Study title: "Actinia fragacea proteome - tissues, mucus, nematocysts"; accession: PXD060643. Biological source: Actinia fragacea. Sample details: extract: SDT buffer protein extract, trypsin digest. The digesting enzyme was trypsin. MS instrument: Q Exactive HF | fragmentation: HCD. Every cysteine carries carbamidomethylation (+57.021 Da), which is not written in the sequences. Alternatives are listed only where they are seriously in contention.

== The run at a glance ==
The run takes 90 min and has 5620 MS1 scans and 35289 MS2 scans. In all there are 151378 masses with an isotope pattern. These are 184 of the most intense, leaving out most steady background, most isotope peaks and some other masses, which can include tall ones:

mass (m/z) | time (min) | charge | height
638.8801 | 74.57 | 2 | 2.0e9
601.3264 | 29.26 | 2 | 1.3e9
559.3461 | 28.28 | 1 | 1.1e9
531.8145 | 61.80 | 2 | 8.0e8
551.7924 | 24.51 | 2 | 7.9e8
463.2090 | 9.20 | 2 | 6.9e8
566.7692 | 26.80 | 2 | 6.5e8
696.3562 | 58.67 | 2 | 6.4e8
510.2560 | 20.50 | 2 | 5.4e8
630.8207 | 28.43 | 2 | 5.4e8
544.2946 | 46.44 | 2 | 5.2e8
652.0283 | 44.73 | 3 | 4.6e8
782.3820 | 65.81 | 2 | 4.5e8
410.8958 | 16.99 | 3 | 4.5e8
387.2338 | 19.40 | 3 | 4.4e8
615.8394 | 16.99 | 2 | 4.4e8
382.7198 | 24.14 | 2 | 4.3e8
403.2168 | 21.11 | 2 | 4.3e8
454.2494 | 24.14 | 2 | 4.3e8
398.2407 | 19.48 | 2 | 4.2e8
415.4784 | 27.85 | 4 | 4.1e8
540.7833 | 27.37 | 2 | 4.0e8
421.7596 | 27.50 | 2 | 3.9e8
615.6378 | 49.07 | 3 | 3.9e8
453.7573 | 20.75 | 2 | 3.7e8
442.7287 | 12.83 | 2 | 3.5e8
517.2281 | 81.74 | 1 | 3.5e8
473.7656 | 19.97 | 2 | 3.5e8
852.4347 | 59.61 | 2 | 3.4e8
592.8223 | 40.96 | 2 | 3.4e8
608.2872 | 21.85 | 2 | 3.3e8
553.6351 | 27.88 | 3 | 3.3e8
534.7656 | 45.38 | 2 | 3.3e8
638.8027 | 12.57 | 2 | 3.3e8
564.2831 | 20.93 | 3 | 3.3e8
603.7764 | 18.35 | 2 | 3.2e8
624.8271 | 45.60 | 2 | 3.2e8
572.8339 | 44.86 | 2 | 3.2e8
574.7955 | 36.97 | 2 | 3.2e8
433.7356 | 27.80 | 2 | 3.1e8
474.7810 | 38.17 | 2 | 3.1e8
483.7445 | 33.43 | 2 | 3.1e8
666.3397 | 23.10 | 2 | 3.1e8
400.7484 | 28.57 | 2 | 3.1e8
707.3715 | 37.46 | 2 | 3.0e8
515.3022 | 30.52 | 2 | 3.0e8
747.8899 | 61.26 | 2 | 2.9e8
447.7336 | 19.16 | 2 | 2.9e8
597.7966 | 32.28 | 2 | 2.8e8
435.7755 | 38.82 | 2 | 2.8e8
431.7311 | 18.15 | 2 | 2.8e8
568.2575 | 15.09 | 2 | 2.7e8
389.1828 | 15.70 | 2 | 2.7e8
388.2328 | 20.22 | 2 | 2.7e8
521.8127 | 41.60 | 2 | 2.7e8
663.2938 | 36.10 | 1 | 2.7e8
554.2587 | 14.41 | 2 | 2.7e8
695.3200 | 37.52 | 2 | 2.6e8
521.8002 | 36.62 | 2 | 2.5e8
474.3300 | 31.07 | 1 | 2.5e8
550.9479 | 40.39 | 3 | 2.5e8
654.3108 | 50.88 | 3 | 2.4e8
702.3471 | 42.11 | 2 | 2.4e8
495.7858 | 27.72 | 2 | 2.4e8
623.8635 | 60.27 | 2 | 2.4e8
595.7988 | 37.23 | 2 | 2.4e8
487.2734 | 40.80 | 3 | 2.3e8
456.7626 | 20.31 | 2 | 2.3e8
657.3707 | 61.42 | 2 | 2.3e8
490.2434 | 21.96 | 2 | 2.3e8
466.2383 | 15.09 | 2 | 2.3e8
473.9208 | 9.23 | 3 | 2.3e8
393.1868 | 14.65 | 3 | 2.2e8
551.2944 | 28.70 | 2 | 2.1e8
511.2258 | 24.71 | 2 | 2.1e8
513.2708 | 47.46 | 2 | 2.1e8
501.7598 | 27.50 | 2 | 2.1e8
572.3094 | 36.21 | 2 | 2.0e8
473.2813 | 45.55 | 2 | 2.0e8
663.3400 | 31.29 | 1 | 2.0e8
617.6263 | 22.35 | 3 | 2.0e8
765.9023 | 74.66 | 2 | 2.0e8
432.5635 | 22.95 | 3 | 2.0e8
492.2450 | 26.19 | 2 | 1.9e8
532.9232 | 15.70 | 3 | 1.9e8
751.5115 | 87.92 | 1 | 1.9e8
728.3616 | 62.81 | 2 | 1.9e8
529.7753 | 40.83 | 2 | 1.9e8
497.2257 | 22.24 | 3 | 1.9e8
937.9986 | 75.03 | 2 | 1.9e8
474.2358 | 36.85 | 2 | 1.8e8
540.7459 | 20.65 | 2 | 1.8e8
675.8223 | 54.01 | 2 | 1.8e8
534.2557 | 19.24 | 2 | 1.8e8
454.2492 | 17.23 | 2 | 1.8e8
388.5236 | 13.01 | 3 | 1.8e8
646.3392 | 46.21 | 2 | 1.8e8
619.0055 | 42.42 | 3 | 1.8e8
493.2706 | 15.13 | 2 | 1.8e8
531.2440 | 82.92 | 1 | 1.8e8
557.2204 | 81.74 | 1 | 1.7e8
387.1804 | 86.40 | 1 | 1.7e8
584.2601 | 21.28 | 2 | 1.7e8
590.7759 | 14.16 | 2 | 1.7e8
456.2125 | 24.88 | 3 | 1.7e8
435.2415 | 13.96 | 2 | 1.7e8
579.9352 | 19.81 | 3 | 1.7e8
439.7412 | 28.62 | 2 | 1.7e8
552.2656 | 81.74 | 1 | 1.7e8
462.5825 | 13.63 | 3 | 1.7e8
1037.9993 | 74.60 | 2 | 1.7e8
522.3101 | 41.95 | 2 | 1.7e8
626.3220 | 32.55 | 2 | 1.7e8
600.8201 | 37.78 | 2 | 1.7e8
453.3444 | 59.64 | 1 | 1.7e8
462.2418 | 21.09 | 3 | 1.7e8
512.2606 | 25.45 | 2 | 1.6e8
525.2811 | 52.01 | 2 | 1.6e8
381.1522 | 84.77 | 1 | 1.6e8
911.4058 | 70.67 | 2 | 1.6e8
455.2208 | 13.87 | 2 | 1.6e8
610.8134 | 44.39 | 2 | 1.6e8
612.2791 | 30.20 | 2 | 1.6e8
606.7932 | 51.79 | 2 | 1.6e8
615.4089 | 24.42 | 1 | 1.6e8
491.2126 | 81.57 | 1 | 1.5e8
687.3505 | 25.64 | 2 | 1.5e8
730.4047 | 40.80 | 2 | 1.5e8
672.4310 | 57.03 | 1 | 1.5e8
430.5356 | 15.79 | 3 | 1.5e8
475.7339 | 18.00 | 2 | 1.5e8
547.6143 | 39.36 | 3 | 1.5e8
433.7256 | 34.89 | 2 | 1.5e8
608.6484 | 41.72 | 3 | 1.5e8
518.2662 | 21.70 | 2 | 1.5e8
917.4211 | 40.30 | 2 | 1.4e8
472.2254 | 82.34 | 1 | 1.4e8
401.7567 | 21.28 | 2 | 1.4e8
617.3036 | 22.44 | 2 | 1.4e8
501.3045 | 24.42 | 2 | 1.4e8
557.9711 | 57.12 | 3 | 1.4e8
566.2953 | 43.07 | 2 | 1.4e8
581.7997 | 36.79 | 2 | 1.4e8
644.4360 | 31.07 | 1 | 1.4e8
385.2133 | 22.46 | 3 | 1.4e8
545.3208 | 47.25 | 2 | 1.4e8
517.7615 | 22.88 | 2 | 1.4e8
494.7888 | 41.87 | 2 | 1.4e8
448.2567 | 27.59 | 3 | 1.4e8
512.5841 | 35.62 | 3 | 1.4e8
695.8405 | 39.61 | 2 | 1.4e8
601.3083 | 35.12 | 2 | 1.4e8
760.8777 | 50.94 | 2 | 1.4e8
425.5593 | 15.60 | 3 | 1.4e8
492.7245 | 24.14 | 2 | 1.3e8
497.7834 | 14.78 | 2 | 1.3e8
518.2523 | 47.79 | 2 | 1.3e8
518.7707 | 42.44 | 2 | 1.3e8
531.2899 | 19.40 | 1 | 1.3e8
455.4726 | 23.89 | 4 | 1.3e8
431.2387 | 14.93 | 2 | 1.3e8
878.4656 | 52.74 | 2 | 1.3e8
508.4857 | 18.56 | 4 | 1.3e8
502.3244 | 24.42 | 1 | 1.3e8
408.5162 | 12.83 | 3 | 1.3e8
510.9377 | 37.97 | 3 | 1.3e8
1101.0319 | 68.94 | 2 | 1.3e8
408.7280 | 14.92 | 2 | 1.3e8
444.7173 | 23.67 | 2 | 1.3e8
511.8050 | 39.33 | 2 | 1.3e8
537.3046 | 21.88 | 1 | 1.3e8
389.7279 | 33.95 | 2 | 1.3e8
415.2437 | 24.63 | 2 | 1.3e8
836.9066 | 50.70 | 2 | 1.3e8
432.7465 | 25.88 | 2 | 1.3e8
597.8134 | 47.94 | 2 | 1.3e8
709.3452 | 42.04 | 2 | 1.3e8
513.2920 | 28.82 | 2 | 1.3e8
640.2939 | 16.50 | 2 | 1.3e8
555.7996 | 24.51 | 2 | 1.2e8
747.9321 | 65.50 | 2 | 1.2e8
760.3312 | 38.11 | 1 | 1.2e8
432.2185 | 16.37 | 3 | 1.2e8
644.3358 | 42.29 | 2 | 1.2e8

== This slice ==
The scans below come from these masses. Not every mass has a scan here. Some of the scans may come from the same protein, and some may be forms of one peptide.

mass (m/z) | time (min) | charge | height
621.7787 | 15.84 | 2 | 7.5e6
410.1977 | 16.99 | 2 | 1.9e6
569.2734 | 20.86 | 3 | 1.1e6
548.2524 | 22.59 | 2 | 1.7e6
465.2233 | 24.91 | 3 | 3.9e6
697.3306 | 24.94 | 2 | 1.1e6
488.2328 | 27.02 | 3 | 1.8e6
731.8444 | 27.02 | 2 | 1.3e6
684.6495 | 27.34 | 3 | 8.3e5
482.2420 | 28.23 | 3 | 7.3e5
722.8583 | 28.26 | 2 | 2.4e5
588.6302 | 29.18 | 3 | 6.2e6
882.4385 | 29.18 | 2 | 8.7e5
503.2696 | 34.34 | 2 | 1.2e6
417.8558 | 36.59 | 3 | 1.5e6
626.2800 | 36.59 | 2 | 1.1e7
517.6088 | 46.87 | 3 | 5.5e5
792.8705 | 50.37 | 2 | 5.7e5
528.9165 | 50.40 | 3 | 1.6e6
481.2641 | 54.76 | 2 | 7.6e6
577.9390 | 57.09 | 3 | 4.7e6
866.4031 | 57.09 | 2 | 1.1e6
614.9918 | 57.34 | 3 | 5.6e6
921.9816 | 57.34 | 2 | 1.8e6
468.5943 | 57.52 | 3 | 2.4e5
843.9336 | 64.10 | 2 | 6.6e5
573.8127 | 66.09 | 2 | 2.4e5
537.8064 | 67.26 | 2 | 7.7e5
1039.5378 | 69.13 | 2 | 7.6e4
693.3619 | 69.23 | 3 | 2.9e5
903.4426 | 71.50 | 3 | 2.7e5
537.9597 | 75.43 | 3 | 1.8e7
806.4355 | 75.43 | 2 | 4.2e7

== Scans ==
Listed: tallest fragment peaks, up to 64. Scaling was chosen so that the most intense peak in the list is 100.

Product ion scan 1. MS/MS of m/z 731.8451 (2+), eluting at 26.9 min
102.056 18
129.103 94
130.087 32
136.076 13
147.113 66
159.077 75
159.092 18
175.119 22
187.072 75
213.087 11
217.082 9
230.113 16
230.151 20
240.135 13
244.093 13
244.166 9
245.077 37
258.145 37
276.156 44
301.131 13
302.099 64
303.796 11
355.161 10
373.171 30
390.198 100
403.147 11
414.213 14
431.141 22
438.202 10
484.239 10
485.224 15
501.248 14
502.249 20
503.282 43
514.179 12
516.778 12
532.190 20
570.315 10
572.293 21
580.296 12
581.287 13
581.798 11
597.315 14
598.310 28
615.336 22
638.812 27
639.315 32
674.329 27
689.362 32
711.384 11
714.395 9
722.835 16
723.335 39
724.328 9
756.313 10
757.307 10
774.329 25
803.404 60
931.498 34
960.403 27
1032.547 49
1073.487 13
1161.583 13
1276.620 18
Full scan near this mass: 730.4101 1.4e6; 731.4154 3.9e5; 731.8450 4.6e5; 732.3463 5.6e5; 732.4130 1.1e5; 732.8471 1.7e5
Best candidate: DADETKNWINEK
Certainty: 0.99
From: Spectrin alpha chain, non-erythrocytic 1-like (LOC116308157, A0A6P8J9G7, Actinia tenebrosa)
Fragment matches: y1 +K (147.113), y2 +E (276.156), y3 +N (390.198), y4 +I (503.282), y5 +W (689.362), y6 +N (803.404), y7 +K (931.498), y8 +T (1032.547), y8++ (516.778), y9 +E (1161.583), y10 +D (1276.620), y10++ (638.812), y11++ +A (674.329), b2 +DA (187.072), b3 +D (302.099), b4 +E (431.141), b5 +T (532.190), b7 +KN (774.329), b8 +W (960.403), b9 +I (1073.487), y1-H2O (129.103), y1-NH3 (130.087), y2-H2O (258.145), y3-NH3 (373.171), y9-H2O++ (572.293), b5-H2O (514.179), b7-H2O (756.313), b7-NH3 (757.307), a2 (159.077), a4 (403.147), prec-H2O++ (722.835), prec-NH3++ (723.335), int DE-CO (217.082), int TK (230.151), int NE (244.093), int DE (245.077), int NW (301.131), int NWI (414.213), immonium E (102.056), immonium W (159.092), y10++ 13C (639.315)

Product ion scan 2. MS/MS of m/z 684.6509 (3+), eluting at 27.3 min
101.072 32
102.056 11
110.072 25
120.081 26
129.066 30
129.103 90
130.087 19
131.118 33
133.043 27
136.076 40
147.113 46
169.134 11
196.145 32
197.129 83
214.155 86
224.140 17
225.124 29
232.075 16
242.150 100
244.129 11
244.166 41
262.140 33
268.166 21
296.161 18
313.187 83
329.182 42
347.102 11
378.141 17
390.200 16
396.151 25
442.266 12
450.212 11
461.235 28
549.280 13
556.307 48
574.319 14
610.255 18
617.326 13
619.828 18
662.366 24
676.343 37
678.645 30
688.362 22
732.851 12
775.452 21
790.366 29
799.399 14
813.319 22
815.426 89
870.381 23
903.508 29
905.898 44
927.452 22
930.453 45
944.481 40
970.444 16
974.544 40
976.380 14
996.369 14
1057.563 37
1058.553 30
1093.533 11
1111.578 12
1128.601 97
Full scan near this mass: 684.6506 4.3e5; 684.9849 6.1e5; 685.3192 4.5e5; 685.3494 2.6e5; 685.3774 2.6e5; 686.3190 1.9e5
Best candidate: QIACDENYKDPTNLQDK
Certainty: 0.99
From: Spectrin alpha chain, non-erythrocytic 1-like (LOC116308157, A0A6P8J9G7, Actinia tenebrosa)
Fragment matches: y1 +K (147.113), y2 +D (262.140), y3 +Q (390.200), y5 +NL (617.326), y7 +PT (815.426), y8 +D (930.453), y9 +K (1058.553), y12++ +ENY (732.851), y13++ +D (790.366), y14++ +C (870.381), y15++ +A (905.898), b2 +QI (242.150), b3 +A (313.187), y1-H2O (129.103), y1-NH3 (130.087), y2-H2O (244.129), b2-H2O (224.140), b2-NH3 (225.124), b3-NH3 (296.161), b7-H2O (813.319), b8-H2O (976.380), b10-H2O++ (610.255), a1 (101.072), a2 (214.155), prec-H2O+++ (678.645), int AC (232.075), int TNL (329.182), int ACD (347.102), immonium E (102.056), immonium C(cam) (133.043), immonium Y (136.076)

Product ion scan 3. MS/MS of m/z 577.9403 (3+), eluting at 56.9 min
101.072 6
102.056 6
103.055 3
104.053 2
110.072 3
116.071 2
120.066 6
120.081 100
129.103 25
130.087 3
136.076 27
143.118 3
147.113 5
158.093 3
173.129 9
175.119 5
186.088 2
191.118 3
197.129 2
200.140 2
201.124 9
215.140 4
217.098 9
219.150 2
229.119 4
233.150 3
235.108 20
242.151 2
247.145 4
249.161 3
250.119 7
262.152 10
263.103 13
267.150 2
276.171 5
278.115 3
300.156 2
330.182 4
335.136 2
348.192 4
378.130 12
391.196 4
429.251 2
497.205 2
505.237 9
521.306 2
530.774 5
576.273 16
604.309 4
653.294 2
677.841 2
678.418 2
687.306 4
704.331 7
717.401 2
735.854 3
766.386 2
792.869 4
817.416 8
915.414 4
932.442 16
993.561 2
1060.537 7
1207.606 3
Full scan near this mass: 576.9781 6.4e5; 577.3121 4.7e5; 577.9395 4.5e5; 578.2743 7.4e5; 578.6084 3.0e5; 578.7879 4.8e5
Best candidate: FDDFFKDLQANESR
Certainty: 0.99
From: Spectrin alpha chain, non-erythrocytic 1-like (LOC116308157, A0A6P8J9G7, Actinia tenebrosa)
Fragment matches: y1 +R (175.119), y2 +S (262.152), y3 +E (391.196), y4 +N (505.237), y5 +A (576.273), y6 +Q (704.331), y7 +L (817.416), y8 +D (932.442), y9 +K (1060.537), y9++ (530.774), y10 +F (1207.606), y10++ (604.309), y11++ +F (677.841), y13++ +DD (792.869), b2 +FD (263.103), b3 +D (378.130), y1-NH3 (158.093), y6-NH3 (687.306), y8-NH3 (915.414), a2 (235.108), int AN (186.088), int DL-CO (201.124), int DL (229.119), int LQ (242.151), int FK (276.171), immonium Q (101.072), immonium E (102.056), immonium F (120.081)

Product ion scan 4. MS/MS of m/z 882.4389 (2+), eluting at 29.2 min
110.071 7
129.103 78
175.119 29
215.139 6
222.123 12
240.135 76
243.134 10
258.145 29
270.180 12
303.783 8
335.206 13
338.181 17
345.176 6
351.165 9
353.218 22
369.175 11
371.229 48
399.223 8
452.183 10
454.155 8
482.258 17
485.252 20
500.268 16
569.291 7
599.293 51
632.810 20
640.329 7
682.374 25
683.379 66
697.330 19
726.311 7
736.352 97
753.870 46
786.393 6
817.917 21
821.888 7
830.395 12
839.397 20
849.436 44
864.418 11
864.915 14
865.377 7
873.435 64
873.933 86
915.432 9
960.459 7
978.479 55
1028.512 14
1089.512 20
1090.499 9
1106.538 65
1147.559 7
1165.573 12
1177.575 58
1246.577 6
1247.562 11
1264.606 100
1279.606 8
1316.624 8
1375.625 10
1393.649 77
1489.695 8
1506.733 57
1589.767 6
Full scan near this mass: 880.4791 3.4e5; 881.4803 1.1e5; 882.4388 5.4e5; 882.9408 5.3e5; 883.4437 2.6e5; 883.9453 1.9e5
Best candidate: EKLESAQEIHNFYR
Certainty: 0.99
From: Spectrin alpha chain, non-erythrocytic 1-like (LOC116308157, A0A6P8J9G7, Actinia tenebrosa)
Fragment matches: y1 +R (175.119), y2 +Y (338.181), y3 +F (485.252), y4 +N (599.293), y5 +H (736.352), y6 +I (849.436), y7 +E (978.479), y8 +Q (1106.538), y9 +A (1177.575), y10 +S (1264.606), y10++ (632.810), y11 +E (1393.649), y11++ (697.330), y12 +L (1506.733), y12++ (753.870), y13++ +K (817.917), b2 +EK (258.145), b3 +L (371.229), b4 +E (500.268), b7 +SAQ (786.393), b8 +E (915.432), b9 +I (1028.512), b10 +H (1165.573), b13 +NFY (1589.767), y7-H2O (960.459), y8-NH3 (1089.512), y10-H2O (1246.577), y10-NH3 (1247.562), y11-H2O (1375.625), y12-NH3 (1489.695), b2-H2O (240.135), b3-H2O (353.218), b4-H2O (482.258), b5-H2O (569.291), b10-H2O (1147.559), prec-H2O++ (873.435), prec-NH3++ (873.933), int LE-CO (215.139), int LE (243.134), immonium H (110.071)

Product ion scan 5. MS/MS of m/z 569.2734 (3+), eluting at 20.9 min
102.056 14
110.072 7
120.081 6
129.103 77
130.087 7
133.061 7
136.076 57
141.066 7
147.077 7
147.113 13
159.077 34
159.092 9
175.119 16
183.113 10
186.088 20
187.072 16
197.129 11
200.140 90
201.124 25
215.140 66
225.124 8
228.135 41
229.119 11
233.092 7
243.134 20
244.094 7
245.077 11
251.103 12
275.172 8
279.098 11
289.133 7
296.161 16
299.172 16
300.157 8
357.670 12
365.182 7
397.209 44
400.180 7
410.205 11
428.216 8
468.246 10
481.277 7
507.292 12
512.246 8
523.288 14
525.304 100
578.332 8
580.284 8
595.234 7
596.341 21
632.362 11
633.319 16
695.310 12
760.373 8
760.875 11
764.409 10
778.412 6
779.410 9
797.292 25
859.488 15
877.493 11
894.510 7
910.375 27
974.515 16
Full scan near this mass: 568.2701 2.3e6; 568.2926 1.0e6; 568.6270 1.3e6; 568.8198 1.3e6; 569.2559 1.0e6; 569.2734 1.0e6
Against scan 1, the neutral mass is about 243.12 Da heavier. Shared peaks include that scan's b2 and y1. Moved by the same mass, divided by the ion's charge: scan 1's y3 to 633.319 (y5 here), y10++ to 760.373 (y12++ here).
Best candidate: DADETKNWINEKDK
Certainty: 0.60
Not ruled out: other (confidence 0.40)
From: Spectrin alpha chain, non-erythrocytic 1-like (LOC116308157, A0A6P8J9G7, Actinia tenebrosa), if the peptide is right
Fragment matches: y1 +K (147.113), y5 (633.319), y12++ (760.373), b2 +DA (187.072), y1-H2O (129.103), y1-NH3 (130.087), a2 (159.077), immonium E (102.056), immonium W (159.092), y12++ 13C (760.875)

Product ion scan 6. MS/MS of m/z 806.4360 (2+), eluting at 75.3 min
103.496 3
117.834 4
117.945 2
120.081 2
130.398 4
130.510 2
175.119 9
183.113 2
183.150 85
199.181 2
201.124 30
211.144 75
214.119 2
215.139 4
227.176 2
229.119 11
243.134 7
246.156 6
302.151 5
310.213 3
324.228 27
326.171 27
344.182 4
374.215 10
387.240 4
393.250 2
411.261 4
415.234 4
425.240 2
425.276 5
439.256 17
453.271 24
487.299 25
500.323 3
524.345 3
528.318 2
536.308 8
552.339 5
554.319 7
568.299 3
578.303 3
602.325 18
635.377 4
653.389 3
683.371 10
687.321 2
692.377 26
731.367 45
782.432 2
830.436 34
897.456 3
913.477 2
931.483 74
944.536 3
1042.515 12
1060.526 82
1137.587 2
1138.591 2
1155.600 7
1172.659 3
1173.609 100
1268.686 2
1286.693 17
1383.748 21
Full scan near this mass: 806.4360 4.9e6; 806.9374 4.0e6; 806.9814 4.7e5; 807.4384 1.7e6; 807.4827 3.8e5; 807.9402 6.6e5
Best candidate: DIPILETVEDIQAR
Certainty: 0.99
From: Spectrin alpha chain, non-erythrocytic 1-like (LOC116308157, A0A6P8J9G7, Actinia tenebrosa)
Fragment matches: y1 +R (175.119), y2 +A (246.156), y3 +Q (374.215), y4 +I (487.299), y5 +D (602.325), y6 +E (731.367), y7 +V (830.436), y8 +T (931.483), y9 +E (1060.526), y10 +L (1173.609), y11 +I (1286.693), y12 +P (1383.748), y12++ (692.377), b2 +DI (229.119), b3 +P (326.171), b4 +I (439.256), b5 +L (552.339), b7 +ET (782.432), y8-H2O (913.477), y9-H2O (1042.515), y10-H2O (1155.600), y10-H2O++ (578.303), y11-H2O (1268.686), y12-H2O++ (683.371), a2 (201.124), a4 (411.261), a5 (524.345), int IP-CO (183.150), int IL-CO (199.181), int IP (211.144), int LE-CO (215.139), int IL (227.176), int LE (243.134), int IPI (324.228), int LET (344.182), int PILE (453.271), int PILET (554.319), int PILETV (653.389)

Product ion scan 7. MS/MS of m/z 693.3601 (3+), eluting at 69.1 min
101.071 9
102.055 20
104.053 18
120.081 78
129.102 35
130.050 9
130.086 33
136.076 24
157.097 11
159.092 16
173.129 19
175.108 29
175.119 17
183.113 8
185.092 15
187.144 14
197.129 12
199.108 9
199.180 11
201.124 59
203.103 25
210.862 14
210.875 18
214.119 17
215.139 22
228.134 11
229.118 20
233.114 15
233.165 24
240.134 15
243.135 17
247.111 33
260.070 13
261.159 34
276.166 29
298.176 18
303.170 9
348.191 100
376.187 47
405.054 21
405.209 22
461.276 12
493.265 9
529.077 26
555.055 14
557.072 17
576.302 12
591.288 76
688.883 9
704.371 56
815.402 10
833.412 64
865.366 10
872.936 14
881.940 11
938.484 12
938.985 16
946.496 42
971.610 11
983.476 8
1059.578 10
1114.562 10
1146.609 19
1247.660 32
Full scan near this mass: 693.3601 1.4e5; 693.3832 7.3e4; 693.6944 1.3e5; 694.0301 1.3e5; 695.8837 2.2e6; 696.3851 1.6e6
Best candidate: TTIEEEKTSLLELWETR
Certainty: 0.99
From: Spectrin alpha chain, non-erythrocytic 1-like (LOC116308157, A0A6P8J9G7, Actinia tenebrosa)
Fragment matches: y1 +R (175.119), y2 +T (276.166), y3 +E (405.209), y4 +W (591.288), y5 +L (704.371), y6 +E (833.412), y7 +L (946.496), y8 +L (1059.578), y9 +S (1146.609), y10 +T (1247.660), y14++ (881.940), y15++ +I (938.484), b2 +TT (203.103), y6-H2O (815.402), y14-H2O++ (872.936), b2-H2O (185.092), b3-H2O (298.176), b10-H2O (1114.562), a2 (175.108), immonium E (102.055), immonium W (159.092), y15++ 13C (938.985)

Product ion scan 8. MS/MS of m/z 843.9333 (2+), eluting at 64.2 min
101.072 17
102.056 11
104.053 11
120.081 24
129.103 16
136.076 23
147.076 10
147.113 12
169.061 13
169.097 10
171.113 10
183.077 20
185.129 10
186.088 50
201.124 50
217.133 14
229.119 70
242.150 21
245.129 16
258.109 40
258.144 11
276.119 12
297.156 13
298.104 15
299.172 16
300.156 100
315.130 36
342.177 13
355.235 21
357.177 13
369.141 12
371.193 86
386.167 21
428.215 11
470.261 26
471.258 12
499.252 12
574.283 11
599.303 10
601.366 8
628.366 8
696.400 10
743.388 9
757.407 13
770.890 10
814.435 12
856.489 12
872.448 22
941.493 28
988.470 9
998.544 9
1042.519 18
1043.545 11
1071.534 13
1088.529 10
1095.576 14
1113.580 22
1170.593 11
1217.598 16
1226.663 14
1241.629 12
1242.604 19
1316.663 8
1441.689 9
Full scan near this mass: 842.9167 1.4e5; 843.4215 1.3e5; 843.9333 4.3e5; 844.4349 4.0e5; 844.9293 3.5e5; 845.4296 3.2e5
Best candidate: DLAAVEDKVTALGQEAG
Certainty: 0.99
From: Spectrin alpha chain, non-erythrocytic 1-like (LOC116308157, A0A6P8J9G7, Actinia tenebrosa)
Fragment matches: y2 +AG (147.076), y3 +E (276.119), y6 +LGQ (574.283), y12 (1217.598), y13 +V (1316.663), b2 +DL (229.119), b3 +A (300.156), b4 +A (371.193), b5 +V (470.261), b6 +E (599.303), b9 +DKV (941.493), b11 +TA (1113.580), b12 +L (1226.663), b15++ +GQE (770.890), y3-H2O (258.109), y4-H2O (386.167), y11-NH3 (1071.534), b11-H2O (1095.576), a2 (201.124), int AV (171.113), int LA (185.129), int GQ (186.088), int AAV (242.150), int LGQ (299.172), int GQE (315.130), int LAAV (355.235), int LGQE (428.215), immonium Q (101.072), immonium E (102.056)

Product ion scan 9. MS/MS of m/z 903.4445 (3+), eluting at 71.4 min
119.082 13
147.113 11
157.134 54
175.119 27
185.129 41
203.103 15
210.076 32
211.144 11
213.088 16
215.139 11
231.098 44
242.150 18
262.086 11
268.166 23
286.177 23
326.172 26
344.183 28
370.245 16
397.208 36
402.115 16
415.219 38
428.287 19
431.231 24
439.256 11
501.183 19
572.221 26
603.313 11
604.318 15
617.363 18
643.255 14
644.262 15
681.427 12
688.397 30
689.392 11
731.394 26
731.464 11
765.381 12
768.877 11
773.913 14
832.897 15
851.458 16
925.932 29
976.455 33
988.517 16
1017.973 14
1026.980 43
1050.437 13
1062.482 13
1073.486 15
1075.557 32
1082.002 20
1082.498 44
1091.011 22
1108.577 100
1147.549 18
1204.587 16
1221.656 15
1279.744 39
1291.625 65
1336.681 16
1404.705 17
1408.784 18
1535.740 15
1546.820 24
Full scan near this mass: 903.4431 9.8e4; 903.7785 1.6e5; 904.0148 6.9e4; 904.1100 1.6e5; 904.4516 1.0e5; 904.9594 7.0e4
Best candidate: AITELQTTGEEMISESHYASELIR
Certainty: 0.99
From: Spectrin alpha chain, non-erythrocytic 1-like (LOC116308157, A0A6P8J9G7, Actinia tenebrosa)
Fragment matches: y1 +R (175.119), y5 (617.363), y6 +A (688.397), y7 +Y (851.458), y8 +H (988.517), y9 +S (1075.557), y10 +E (1204.587), y11 +S (1291.625), y12 +I (1404.705), y13 +M (1535.740), y14++ +E (832.897), y16++ +GE (925.932), y17++ +T (976.455), y18++ +T (1026.980), y19++ +Q (1091.011), y20++ +L (1147.549), b2 +AI (185.129), b3 +T (286.177), b4 +E (415.219), y18-H2O++ (1017.973), y19-H2O++ (1082.002), y19-NH3++ (1082.498), b3-H2O (268.166), b4-H2O (397.208), a2 (157.134), int TT (203.103), int TE-H2O (213.088), int IT (215.139), int TE (231.098), int LQ (242.150), int ITE-H2O (326.172), int ITE (344.183)

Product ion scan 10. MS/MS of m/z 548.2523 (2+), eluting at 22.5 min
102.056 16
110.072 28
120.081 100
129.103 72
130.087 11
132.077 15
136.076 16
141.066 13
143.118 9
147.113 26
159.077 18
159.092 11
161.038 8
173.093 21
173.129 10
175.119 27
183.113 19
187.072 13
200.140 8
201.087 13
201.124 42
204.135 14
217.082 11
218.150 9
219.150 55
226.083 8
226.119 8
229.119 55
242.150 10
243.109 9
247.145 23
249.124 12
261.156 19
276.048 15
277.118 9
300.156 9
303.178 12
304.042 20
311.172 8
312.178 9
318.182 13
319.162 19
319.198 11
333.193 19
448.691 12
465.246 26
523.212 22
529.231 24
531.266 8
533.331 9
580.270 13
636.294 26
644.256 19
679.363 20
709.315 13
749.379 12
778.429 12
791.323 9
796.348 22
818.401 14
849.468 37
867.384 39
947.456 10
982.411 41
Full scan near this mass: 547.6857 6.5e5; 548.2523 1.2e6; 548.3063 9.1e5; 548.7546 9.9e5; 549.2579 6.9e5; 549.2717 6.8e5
Best candidate: IDASEDGFNK
Certainty: 0.99
From: Spectrin alpha chain, non-erythrocytic 1-like (LOC116308157, A0A6P8J9G7, Actinia tenebrosa)
Fragment matches: y1 +K (147.113), y2 +N (261.156), y4 +GF (465.246), y5 +D (580.270), y6 +E (709.315), y7 +S (796.348), y8 +A (867.384), y9 +D (982.411), b2 +ID (229.119), b3 +A (300.156), y1-H2O (129.103), y1-NH3 (130.087), a2 (201.124), immonium E (102.056), immonium F (120.081)

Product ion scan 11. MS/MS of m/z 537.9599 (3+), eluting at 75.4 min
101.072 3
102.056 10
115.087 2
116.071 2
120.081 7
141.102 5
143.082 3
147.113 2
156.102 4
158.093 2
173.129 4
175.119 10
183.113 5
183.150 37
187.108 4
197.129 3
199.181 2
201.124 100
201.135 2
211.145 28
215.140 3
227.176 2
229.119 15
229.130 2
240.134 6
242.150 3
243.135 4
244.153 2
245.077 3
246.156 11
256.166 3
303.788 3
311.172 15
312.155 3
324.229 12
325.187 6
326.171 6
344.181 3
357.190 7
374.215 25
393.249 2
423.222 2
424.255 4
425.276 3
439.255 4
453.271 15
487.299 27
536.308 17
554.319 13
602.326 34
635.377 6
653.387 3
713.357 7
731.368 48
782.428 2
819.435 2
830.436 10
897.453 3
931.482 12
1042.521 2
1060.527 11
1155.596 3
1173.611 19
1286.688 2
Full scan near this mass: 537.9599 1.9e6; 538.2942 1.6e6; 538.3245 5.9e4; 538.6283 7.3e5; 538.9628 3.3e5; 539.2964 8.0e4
Same neutral mass as scan 6, in a different charge state and at about the same time. Recurring here: that scan's y4, y5, y6, y7, y8, y9, y10 and y11.
Best candidate: DIPILETVEDIQAR
Certainty: 0.99
From: Spectrin alpha chain, non-erythrocytic 1-like (LOC116308157, A0A6P8J9G7, Actinia tenebrosa)
Fragment matches: y1 +R (175.119), y2 +A (246.156), y3 +Q (374.215), y4 +I (487.299), y4++ (244.153), y5 +D (602.326), y6 +E (731.368), y7 +V (830.436), y8 +T (931.482), y9 +E (1060.527), y10 +L (1173.611), y11 +I (1286.688), b2 +DI (229.119), b3 +P (326.171), b4 +I (439.255), b7 +LET (782.428), y1-NH3 (158.093), y2-NH3 (229.130), y3-NH3 (357.190), y6-H2O (713.357), y9-H2O (1042.521), y10-H2O (1155.596), a2 (201.124), int IP-CO (183.150), int IL-CO (199.181), int IP (211.145), int LE-CO (215.140), int IL (227.176), int IQ (242.150), int LE (243.135), int ED (245.077), int IPI (324.229), int LET (344.181), int PILE (453.271), int PILET (554.319), int PILETV (653.387), immonium Q (101.072), immonium E (102.056)

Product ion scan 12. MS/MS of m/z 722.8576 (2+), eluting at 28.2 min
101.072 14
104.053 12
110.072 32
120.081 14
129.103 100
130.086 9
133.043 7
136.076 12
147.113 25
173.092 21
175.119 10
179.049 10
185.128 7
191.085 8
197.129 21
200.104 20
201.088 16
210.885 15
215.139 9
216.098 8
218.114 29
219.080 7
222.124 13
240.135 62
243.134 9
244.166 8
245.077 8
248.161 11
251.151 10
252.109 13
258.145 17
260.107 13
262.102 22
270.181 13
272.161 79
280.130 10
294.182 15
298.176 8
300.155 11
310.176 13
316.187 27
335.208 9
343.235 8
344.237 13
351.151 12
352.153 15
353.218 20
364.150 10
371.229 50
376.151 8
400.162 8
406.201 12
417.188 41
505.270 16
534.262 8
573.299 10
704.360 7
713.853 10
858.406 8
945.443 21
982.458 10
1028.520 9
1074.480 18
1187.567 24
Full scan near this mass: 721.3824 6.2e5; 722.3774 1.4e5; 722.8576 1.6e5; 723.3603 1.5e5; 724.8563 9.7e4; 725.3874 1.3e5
Compared with scan 4, the neutral mass is about 319.16 Da lighter. The peaks in common include that scan's b2, b3 and b9. Moved by the same mass: that scan's y4 to 280.130 (y2 here), y5 to 417.188 (y3 here), y9 to 858.406 (y7 here), y10 to 945.443 (y8 here), y11 to 1074.480 (y9 here).
Best candidate: EKLESAQEIHNF
Certainty: 0.99
From: Spectrin alpha chain, non-erythrocytic 1-like (LOC116308157, A0A6P8J9G7, Actinia tenebrosa)
Fragment matches: y2 +NF (280.130), y3 +H (417.188), y7 (858.406), y8 +S (945.443), y9 +E (1074.480), y10 +L (1187.567), b2 +EK (258.145), b3 +L (371.229), b9 (1028.520), y3-NH3 (400.162), b2-H2O (240.135), b3-H2O (353.218), a3 (343.235), prec-H2O++ (713.853), immonium Q (101.072), immonium H (110.072), immonium F (120.081)

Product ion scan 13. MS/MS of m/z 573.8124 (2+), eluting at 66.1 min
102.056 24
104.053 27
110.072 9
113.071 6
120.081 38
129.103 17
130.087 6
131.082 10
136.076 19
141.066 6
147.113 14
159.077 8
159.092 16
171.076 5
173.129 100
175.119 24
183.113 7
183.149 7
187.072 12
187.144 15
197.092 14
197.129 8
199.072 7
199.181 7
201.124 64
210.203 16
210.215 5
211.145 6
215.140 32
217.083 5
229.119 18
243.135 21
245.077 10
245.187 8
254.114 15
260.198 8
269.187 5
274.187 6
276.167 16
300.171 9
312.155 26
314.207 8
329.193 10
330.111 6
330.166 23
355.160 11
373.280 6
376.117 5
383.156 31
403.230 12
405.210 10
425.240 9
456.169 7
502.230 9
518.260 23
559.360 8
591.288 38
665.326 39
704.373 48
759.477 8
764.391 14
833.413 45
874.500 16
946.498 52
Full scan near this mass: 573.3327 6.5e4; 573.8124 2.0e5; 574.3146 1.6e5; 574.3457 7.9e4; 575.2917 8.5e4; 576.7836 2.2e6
Compared with scan 7, this peptide measures about 931.45 Da lighter. Shared peaks include that scan's y1, y2, y3, y4, y5, y6 and y7.
Best candidate: SLLELWETR
Certainty: 0.99
From: Spectrin alpha chain, non-erythrocytic 1-like (LOC116308157, A0A6P8J9G7, Actinia tenebrosa)
Fragment matches: y1 +R (175.119), y2 +T (276.167), y3 +E (405.210), y4 +W (591.288), y5 +L (704.373), y6 +E (833.413), y7 +L (946.498), b2 +SL (201.124), b3 +L (314.207), b2-H2O (183.113), b4-H2O (425.240), a2 (173.129), immonium E (102.056), immonium W (159.092)

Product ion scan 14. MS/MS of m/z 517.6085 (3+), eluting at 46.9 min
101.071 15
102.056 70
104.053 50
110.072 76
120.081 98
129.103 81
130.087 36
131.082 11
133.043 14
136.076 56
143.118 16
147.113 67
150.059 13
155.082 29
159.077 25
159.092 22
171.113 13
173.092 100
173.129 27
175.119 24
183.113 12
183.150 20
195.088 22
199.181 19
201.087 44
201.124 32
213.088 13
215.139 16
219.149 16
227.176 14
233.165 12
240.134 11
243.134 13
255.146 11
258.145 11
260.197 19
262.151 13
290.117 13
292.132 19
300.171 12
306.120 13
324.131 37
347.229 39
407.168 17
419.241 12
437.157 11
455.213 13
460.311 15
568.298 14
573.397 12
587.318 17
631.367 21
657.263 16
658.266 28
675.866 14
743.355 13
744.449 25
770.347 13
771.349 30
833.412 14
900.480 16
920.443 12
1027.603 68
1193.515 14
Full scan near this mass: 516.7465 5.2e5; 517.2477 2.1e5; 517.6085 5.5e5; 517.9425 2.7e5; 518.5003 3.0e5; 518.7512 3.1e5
Best candidate: AEEGHPDIELISLK
Certainty: 0.99
From: Spectrin alpha chain, non-erythrocytic 1-like (LOC116308157, A0A6P8J9G7, Actinia tenebrosa)
Fragment matches: y1 +K (147.113), y2 +L (260.197), y3 +S (347.229), y4 +I (460.311), y5 +L (573.397), y9 (1027.603), y12++ +EGH (675.866), b2 +AE (201.087), y1-H2O (129.103), y1-NH3 (130.087), a2 (173.092), int EGH-H2O (306.120), int EGH (324.131), int GHPD (407.168), int PDIE (455.213), int PDIEL (568.298), immonium E (102.056), immonium H (110.072)

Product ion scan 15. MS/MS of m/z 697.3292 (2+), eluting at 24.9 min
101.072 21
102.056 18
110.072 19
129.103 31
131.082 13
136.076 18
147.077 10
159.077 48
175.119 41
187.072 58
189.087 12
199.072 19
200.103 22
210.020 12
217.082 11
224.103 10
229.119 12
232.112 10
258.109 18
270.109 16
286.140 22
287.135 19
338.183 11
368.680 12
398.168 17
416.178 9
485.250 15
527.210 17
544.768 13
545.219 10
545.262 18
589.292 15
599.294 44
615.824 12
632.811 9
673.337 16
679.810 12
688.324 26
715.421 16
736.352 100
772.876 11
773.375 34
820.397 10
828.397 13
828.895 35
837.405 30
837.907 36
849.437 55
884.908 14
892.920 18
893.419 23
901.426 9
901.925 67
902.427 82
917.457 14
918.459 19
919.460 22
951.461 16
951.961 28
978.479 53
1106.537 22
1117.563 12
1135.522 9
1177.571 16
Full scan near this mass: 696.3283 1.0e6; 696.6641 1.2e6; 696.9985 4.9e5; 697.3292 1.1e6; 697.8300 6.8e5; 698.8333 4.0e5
Compared with scan 4, this peptide measures about 370.22 Da lighter. The peaks in common include scan 4's y3, y4, y5, y6, y7, y8, y9 and y10++. Moved by the same mass: scan 4's b7 to 416.178 (b4 here), b8 to 545.219 (b5 here).
Best candidate: ESAQEIHNFYR
Certainty: 0.99
From: Spectrin alpha chain, non-erythrocytic 1-like (LOC116308157, A0A6P8J9G7, Actinia tenebrosa)
Fragment matches: y1 +R (175.119), y2 +Y (338.183), y3 +F (485.250), y4 +N (599.294), y5 +H (736.352), y5++ (368.680), y6 +I (849.437), y7 +E (978.479), y8 +Q (1106.537), y9 +A (1177.571), y9++ (589.292), y10++ +S (632.811), b2 +ES (217.082), b4 +AQ (416.178), b5 +E (545.219), y8-H2O++ (544.768), y8-NH3++ (545.262), b2-H2O (199.072), b3-H2O (270.109), b4-H2O (398.168), b5-H2O (527.210), a1 (102.056), a2 (189.087), prec-H2O++ (688.324), int SA-CO (131.082), int SA (159.077), int AQ (200.103), int QE (258.109), int SAQ (287.135), immonium Q (101.072), immonium H (110.072), immonium Y (136.076)

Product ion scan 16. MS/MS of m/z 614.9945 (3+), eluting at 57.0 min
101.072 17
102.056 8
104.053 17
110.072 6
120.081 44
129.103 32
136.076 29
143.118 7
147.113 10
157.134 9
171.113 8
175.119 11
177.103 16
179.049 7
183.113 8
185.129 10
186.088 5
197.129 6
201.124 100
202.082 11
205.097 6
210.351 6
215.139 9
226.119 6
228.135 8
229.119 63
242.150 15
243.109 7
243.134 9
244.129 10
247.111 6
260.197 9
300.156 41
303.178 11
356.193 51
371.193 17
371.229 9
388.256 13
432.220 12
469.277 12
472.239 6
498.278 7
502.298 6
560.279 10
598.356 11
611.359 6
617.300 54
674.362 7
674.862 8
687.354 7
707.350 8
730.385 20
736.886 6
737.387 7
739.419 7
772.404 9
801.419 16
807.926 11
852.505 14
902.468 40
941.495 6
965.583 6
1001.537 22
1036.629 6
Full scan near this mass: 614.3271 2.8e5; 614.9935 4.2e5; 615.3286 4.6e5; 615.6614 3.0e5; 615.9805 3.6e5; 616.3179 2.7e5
Compared with scan 8, the neutral mass is about 156.11 Da heavier. Recurring here: scan 8's b2, b3, b4 and b9. Moved by the same mass: scan 8's y2 to 303.178 (y3 here), y3 to 432.220 (y4 here), y6 to 730.385 (y7 here).
Best candidate: DLAAVEDKVTALGQEAGR
Certainty: 0.99
From: Spectrin alpha chain, non-erythrocytic 1-like (LOC116308157, A0A6P8J9G7, Actinia tenebrosa)
Fragment matches: y1 +R (175.119), y3 +AG (303.178), y4 +E (432.220), y5 +Q (560.279), y6 +G (617.300), y7 +L (730.385), y8 +A (801.419), y9 +T (902.468), y10 +V (1001.537), y13++ +EDK (687.354), y14++ +V (736.886), y15++ +A (772.404), y16++ +A (807.926), b2 +DL (229.119), b3 +A (300.156), b4 +A (371.193), b9 (941.495), a2 (201.124), int AV-CO (143.118), int LA-CO (157.134), int AV (171.113), int LA (185.129), int GQ (186.088), int AAV (242.150), int DK (244.129), int VEDK (472.239), immonium Q (101.072), immonium E (102.056), y14++ 13C (737.387)

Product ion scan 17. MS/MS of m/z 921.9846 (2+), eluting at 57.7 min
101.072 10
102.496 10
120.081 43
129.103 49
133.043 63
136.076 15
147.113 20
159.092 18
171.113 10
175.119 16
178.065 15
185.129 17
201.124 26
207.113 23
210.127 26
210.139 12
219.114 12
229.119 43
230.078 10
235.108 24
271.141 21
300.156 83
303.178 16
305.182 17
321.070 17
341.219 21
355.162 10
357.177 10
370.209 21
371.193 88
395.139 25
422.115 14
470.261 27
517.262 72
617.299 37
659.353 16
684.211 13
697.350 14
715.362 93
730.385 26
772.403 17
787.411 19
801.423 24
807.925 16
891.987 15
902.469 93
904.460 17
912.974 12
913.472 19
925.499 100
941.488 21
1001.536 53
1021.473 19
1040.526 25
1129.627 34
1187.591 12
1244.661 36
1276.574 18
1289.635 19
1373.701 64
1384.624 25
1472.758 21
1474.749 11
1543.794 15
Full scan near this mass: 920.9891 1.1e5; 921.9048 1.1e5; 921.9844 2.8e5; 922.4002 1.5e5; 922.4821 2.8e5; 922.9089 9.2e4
The same neutral mass as scan 16, in a different charge state. The peaks in common include scan 16's y3, y6, y7, y8, y9, y10, y15++ and y16++.
Best candidate: DLAAVEDKVTALGQEAGR
Certainty: 0.99
From: Spectrin alpha chain, non-erythrocytic 1-like (LOC116308157, A0A6P8J9G7, Actinia tenebrosa)
Fragment matches: y1 +R (175.119), y3 +AG (303.178), y6 +GQE (617.299), y7 +L (730.385), y8 +A (801.423), y9 +T (902.469), y10 +V (1001.536), y11 +K (1129.627), y12 +D (1244.661), y13 +E (1373.701), y14 +V (1472.758), y15 +A (1543.794), y15++ (772.403), y16++ +A (807.925), b2 +DL (229.119), b3 +A (300.156), b4 +A (371.193), b5 +V (470.261), b9 (941.488), a2 (201.124), prec-H2O++ (912.974), prec-NH3++ (913.472), int AV (171.113), int LA (185.129), int ALGQ (370.209), immonium Q (101.072)

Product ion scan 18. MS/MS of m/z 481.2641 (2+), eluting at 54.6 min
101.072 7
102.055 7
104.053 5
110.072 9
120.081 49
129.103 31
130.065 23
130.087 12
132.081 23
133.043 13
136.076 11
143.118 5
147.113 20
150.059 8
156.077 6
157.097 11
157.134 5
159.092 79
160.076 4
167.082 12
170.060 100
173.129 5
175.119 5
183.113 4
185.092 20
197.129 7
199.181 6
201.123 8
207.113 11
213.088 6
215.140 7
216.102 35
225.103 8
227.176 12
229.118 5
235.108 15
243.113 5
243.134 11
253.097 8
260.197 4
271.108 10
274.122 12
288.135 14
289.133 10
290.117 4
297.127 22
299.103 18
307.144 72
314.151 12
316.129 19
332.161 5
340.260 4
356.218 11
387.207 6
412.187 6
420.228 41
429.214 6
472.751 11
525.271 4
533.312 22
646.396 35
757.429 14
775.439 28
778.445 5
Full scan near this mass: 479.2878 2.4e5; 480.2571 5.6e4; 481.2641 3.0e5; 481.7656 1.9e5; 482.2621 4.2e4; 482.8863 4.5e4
Best candidate: WELLLCK
Certainty: 0.99
From: Spectrin alpha chain, non-erythrocytic 1-like (LOC116308157, A0A6P8J9G7, Actinia tenebrosa)
Fragment matches: y1 +K (147.113), y2 +C (307.144), y3 +L (420.228), y4 +L (533.312), y5 +L (646.396), y6 +E (775.439), b2 +WE (316.129), b3 +L (429.214), y1-H2O (129.103), y1-NH3 (130.087), y2-H2O (289.133), y2-NH3 (290.117), y6-H2O (757.429), a2 (288.135), prec-NH3++ (472.751), int LLL (340.260), int ELL (356.218), int LLC (387.207), immonium E (102.055), immonium C(cam) (133.043), immonium W (159.092)

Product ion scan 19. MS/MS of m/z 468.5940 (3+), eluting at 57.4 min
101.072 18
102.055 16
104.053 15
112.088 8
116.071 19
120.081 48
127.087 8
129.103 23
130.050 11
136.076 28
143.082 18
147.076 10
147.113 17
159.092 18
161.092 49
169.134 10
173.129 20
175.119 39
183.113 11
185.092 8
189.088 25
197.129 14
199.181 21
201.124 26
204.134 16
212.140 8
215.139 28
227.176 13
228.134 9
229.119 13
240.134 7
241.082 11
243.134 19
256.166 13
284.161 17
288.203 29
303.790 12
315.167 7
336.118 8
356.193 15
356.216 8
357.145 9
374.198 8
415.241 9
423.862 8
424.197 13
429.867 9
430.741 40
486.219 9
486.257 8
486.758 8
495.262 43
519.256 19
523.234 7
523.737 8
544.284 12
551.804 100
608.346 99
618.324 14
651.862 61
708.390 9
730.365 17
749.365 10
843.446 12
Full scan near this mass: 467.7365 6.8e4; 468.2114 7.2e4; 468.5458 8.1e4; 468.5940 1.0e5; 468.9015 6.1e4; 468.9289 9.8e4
Best candidate: TSLLELWETRR
Certainty: 0.99
From: Spectrin alpha chain, non-erythrocytic 1-like (LOC116308157, A0A6P8J9G7, Actinia tenebrosa)
Fragment matches: y1 +R (175.119), y5++ (374.198), y6++ +L (430.741), y7++ +E (495.262), y8++ +L (551.804), y9++ +L (608.346), y10++ +S (651.862), b2 +TS (189.088), y3-NH3 (415.241), y4-NH3 (544.284), y5-NH3 (730.365), y7-H2O++ (486.257), b3-H2O (284.161), a2 (161.092), int SL-CO (173.129), int SL-H2O (183.113), int LL-CO (199.181), int SL (201.124), int LE-CO (215.139), int LL (227.176), int LE (243.134), int LLE (356.216), immonium E (102.055), immonium R-NH3 (112.088), immonium W (159.092), y7-H2O++ 13C (486.758)

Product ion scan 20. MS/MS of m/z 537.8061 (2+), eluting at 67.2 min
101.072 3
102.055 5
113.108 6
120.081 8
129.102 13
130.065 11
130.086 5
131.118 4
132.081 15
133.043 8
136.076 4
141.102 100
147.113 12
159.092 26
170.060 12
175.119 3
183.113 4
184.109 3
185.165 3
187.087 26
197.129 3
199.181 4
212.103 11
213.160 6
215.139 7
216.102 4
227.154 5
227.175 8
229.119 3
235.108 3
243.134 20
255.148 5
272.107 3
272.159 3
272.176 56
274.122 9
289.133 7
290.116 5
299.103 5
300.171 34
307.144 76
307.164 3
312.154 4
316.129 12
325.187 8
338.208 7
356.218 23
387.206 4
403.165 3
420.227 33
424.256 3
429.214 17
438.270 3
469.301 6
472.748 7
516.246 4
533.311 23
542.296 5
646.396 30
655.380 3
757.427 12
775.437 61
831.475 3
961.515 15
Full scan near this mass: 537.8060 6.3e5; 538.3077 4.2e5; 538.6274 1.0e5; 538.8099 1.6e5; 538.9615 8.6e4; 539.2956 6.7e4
Compared with scan 18, the neutral mass is about 113.08 Da heavier. The peaks in common include scan 18's y1, y2, y3, y4, y5 and y6. Moved by the same mass: scan 18's b2 to 429.214 (b3 here), b3 to 542.296 (b4 here).
Best candidate: LWELLLCK
Certainty: 0.99
From: Spectrin alpha chain, non-erythrocytic 1-like (LOC116308157, A0A6P8J9G7, Actinia tenebrosa)
Fragment matches: y1 +K (147.113), y2 +C (307.144), y3 +L (420.227), y4 +L (533.311), y5 +L (646.396), y6 +E (775.437), y7 +W (961.515), b2 +LW (300.171), b3 +E (429.214), b4 +L (542.296), b5 +L (655.380), y1-H2O (129.102), y1-NH3 (130.086), y2-H2O (289.133), y2-NH3 (290.116), y6-H2O (757.427), y7-NH3++ (472.748), a2 (272.176), int LL-CO (199.181), int EL-CO (215.139), int LL (227.175), int EL (243.134), int LC (274.122), int WE (316.129), int ELL-H2O (338.208), int ELL (356.218), int LLC (387.206), int ELLL (469.301), immonium E (102.055), immonium C(cam) (133.043), immonium W (159.092)

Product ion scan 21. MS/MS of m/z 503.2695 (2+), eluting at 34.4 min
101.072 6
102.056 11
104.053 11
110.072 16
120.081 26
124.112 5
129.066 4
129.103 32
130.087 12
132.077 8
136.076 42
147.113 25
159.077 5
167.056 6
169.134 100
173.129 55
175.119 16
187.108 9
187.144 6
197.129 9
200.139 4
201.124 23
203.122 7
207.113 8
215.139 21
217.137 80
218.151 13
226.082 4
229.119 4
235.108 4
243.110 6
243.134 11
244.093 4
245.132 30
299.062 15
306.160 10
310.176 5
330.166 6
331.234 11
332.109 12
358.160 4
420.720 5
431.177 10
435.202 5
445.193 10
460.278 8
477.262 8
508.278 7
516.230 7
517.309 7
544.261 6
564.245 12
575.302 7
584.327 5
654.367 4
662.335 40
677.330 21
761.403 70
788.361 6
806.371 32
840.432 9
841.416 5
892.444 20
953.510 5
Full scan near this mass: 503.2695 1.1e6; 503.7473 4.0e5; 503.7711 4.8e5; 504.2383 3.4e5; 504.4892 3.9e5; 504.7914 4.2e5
Best candidate: LMVSDELAK
Certainty: 0.99
From: Spectrin alpha chain, non-erythrocytic 1-like (LOC116308157, A0A6P8J9G7, Actinia tenebrosa)
Fragment matches: y1 +K (147.113), y2 +A (218.151), y3 +L (331.234), y4 +E (460.278), y5 +D (575.302), y6 +S (662.335), y7 +V (761.403), y8 +M (892.444), b2 +LM (245.132), y1-H2O (129.103), y1-NH3 (130.087), y2-H2O (200.139), y2-NH3 (201.124), b8-H2O (841.416), a2 (217.137), int SDE (332.109), int DEL (358.160), int VSDE (431.177), int SDEL (445.193), immonium E (102.056), immonium M (104.053)

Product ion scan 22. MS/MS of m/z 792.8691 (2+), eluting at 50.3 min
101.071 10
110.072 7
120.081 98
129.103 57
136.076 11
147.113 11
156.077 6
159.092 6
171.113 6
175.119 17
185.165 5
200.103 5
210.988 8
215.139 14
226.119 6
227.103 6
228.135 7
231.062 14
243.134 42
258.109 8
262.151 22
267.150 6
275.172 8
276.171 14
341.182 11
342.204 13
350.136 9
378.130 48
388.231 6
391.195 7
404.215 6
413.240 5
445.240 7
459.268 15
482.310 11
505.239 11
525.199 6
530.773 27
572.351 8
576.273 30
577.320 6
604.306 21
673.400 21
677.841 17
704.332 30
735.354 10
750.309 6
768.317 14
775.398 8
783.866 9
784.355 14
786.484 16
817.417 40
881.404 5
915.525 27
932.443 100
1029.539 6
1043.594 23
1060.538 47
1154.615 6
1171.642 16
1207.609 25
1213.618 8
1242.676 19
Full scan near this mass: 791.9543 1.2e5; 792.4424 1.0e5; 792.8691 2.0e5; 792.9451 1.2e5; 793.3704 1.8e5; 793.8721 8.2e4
Against scan 3, the neutral mass is about 147.08 Da lighter. The peaks in common include that scan's y6, y7, y8, y9, y9++, y10, y10++ and y11++. Moved by the same mass: scan 3's b3 to 231.062 (b2 here).
Best candidate: DDFFKDLQANESR
Certainty: 0.99
From: Spectrin alpha chain, non-erythrocytic 1-like (LOC116308157, A0A6P8J9G7, Actinia tenebrosa)
Fragment matches: y1 +R (175.119), y2 +S (262.151), y3 +E (391.195), y4 +N (505.239), y5 +A (576.273), y6 +Q (704.332), y7 +L (817.417), y8 +D (932.443), y9 +K (1060.538), y9++ (530.773), y10 +F (1207.609), y10++ (604.306), y11++ +F (677.841), y12++ +D (735.354), b2 +DD (231.062), b3 +F (378.130), b4 +F (525.199), b6 +KD (768.317), b7 +L (881.404), b6-H2O (750.309), a3 (350.136), prec-H2O++ (783.866), prec-NH3++ (784.355), int QA (200.103), int FK (276.171), immonium Q (101.071), immonium F (120.081)

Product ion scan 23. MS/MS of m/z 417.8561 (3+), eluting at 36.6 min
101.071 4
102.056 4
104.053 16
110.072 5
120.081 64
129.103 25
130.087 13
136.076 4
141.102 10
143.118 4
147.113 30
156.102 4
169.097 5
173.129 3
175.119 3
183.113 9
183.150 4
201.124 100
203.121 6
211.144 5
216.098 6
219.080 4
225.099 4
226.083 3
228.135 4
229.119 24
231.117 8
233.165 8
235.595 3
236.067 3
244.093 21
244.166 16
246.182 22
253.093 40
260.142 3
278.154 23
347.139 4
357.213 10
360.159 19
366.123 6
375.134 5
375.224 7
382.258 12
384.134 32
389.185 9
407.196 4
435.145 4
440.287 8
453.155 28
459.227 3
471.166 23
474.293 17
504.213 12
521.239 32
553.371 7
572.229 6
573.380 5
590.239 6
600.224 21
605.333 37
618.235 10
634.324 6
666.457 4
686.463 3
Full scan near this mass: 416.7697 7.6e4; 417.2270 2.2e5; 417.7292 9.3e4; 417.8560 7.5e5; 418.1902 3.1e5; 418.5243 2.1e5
Best candidate: DHMSFINEMK
Certainty: 0.99
From: Spectrin alpha chain, non-erythrocytic 1-like (LOC116308157, A0A6P8J9G7, Actinia tenebrosa)
Fragment matches: y1 +K (147.113), y2 +M (278.154), y3 +E (407.196), y4 +N (521.239), y5 +I (634.324), b2 +DH (253.093), b3 +M (384.134), b4 +S (471.166), b5 +F (618.235), y1-H2O (129.103), y1-NH3 (130.087), y2-H2O (260.142), y3-H2O (389.185), y4-NH3 (504.213), b3-H2O (366.123), b4-H2O (453.155), b5-H2O (600.224), a2 (225.099), a5 (590.239), int NE-CO (216.098), int MS (219.080), int NE-H2O (226.083), int IN (228.135), int NE (244.093), int NEM (375.134), immonium E (102.056), immonium M (104.053), immonium H (110.072), immonium F (120.081)

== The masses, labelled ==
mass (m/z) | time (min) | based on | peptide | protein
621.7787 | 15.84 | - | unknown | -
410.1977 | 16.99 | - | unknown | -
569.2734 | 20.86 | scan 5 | DADETKNWINEKDK (uncertain) | Spectrin alpha chain, non-erythrocytic 1-like (A0A6P8J9G7), if the peptide is right
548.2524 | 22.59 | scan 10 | IDASEDGFNK | Spectrin alpha chain, non-erythrocytic 1-like (A0A6P8J9G7)
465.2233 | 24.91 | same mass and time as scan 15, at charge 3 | ESAQEIHNFYR | Spectrin alpha chain, non-erythrocytic 1-like (A0A6P8J9G7)
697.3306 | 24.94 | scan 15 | ESAQEIHNFYR | Spectrin alpha chain, non-erythrocytic 1-like (A0A6P8J9G7)
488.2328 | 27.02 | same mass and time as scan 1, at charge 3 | DADETKNWINEK | Spectrin alpha chain, non-erythrocytic 1-like (A0A6P8J9G7)
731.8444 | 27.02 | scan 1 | DADETKNWINEK | Spectrin alpha chain, non-erythrocytic 1-like (A0A6P8J9G7)
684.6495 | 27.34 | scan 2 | QIACDENYKDPTNLQDK | Spectrin alpha chain, non-erythrocytic 1-like (A0A6P8J9G7)
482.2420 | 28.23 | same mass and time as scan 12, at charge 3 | EKLESAQEIHNF | Spectrin alpha chain, non-erythrocytic 1-like (A0A6P8J9G7)
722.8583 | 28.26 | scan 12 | EKLESAQEIHNF | Spectrin alpha chain, non-erythrocytic 1-like (A0A6P8J9G7)
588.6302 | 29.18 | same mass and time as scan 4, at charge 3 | EKLESAQEIHNFYR | Spectrin alpha chain, non-erythrocytic 1-like (A0A6P8J9G7)
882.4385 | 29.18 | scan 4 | EKLESAQEIHNFYR | Spectrin alpha chain, non-erythrocytic 1-like (A0A6P8J9G7)
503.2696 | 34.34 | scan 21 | LMVSDELAK | Spectrin alpha chain, non-erythrocytic 1-like (A0A6P8J9G7)
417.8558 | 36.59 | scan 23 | DHMSFINEMK | Spectrin alpha chain, non-erythrocytic 1-like (A0A6P8J9G7)
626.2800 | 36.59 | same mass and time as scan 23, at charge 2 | DHMSFINEMK | Spectrin alpha chain, non-erythrocytic 1-like (A0A6P8J9G7)
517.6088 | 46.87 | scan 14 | AEEGHPDIELISLK | Spectrin alpha chain, non-erythrocytic 1-like (A0A6P8J9G7)
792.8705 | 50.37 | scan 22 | DDFFKDLQANESR | Spectrin alpha chain, non-erythrocytic 1-like (A0A6P8J9G7)
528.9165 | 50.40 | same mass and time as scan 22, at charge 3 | DDFFKDLQANESR | Spectrin alpha chain, non-erythrocytic 1-like (A0A6P8J9G7)
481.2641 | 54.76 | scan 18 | WELLLCK | Spectrin alpha chain, non-erythrocytic 1-like (A0A6P8J9G7)
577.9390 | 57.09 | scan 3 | FDDFFKDLQANESR | Spectrin alpha chain, non-erythrocytic 1-like (A0A6P8J9G7)
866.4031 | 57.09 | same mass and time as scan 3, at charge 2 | FDDFFKDLQANESR | Spectrin alpha chain, non-erythrocytic 1-like (A0A6P8J9G7)
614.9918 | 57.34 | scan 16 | DLAAVEDKVTALGQEAGR | Spectrin alpha chain, non-erythrocytic 1-like (A0A6P8J9G7)
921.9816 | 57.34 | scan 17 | DLAAVEDKVTALGQEAGR | Spectrin alpha chain, non-erythrocytic 1-like (A0A6P8J9G7)
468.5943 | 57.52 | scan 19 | TSLLELWETRR | Spectrin alpha chain, non-erythrocytic 1-like (A0A6P8J9G7)
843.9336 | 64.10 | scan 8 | DLAAVEDKVTALGQEAG | Spectrin alpha chain, non-erythrocytic 1-like (A0A6P8J9G7)
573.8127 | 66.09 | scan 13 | SLLELWETR | Spectrin alpha chain, non-erythrocytic 1-like (A0A6P8J9G7)
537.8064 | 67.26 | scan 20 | LWELLLCK | Spectrin alpha chain, non-erythrocytic 1-like (A0A6P8J9G7)
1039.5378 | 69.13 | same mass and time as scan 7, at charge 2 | TTIEEEKTSLLELWETR | Spectrin alpha chain, non-erythrocytic 1-like (A0A6P8J9G7)
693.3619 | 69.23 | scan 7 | TTIEEEKTSLLELWETR | Spectrin alpha chain, non-erythrocytic 1-like (A0A6P8J9G7)
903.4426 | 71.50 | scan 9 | AITELQTTGEEMISESHYASELIR | Spectrin alpha chain, non-erythrocytic 1-like (A0A6P8J9G7)
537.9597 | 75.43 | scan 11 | DIPILETVEDIQAR | Spectrin alpha chain, non-erythrocytic 1-like (A0A6P8J9G7)
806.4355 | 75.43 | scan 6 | DIPILETVEDIQAR | Spectrin alpha chain, non-erythrocytic 1-like (A0A6P8J9G7)

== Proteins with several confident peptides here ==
- Scans 1, 2, 3, 4, 6, 7, 8, 9, 10, 11, 12, 13, 14, 15, 16, 17, 18, 19, 20, 21, 22 and 23: 20 peptides of Spectrin alpha chain, non-erythrocytic 1-like (LOC116308157, A0A6P8J9G7, Actinia tenebrosa). These scans cover residues 8-21, 68-84, 101-124, 133-140, 194-207, 219-232, 252-277, 306-323, 375-384, 386-394, 413-422 and 446-463 of its 2414 residues. Scan 5 may belong here too.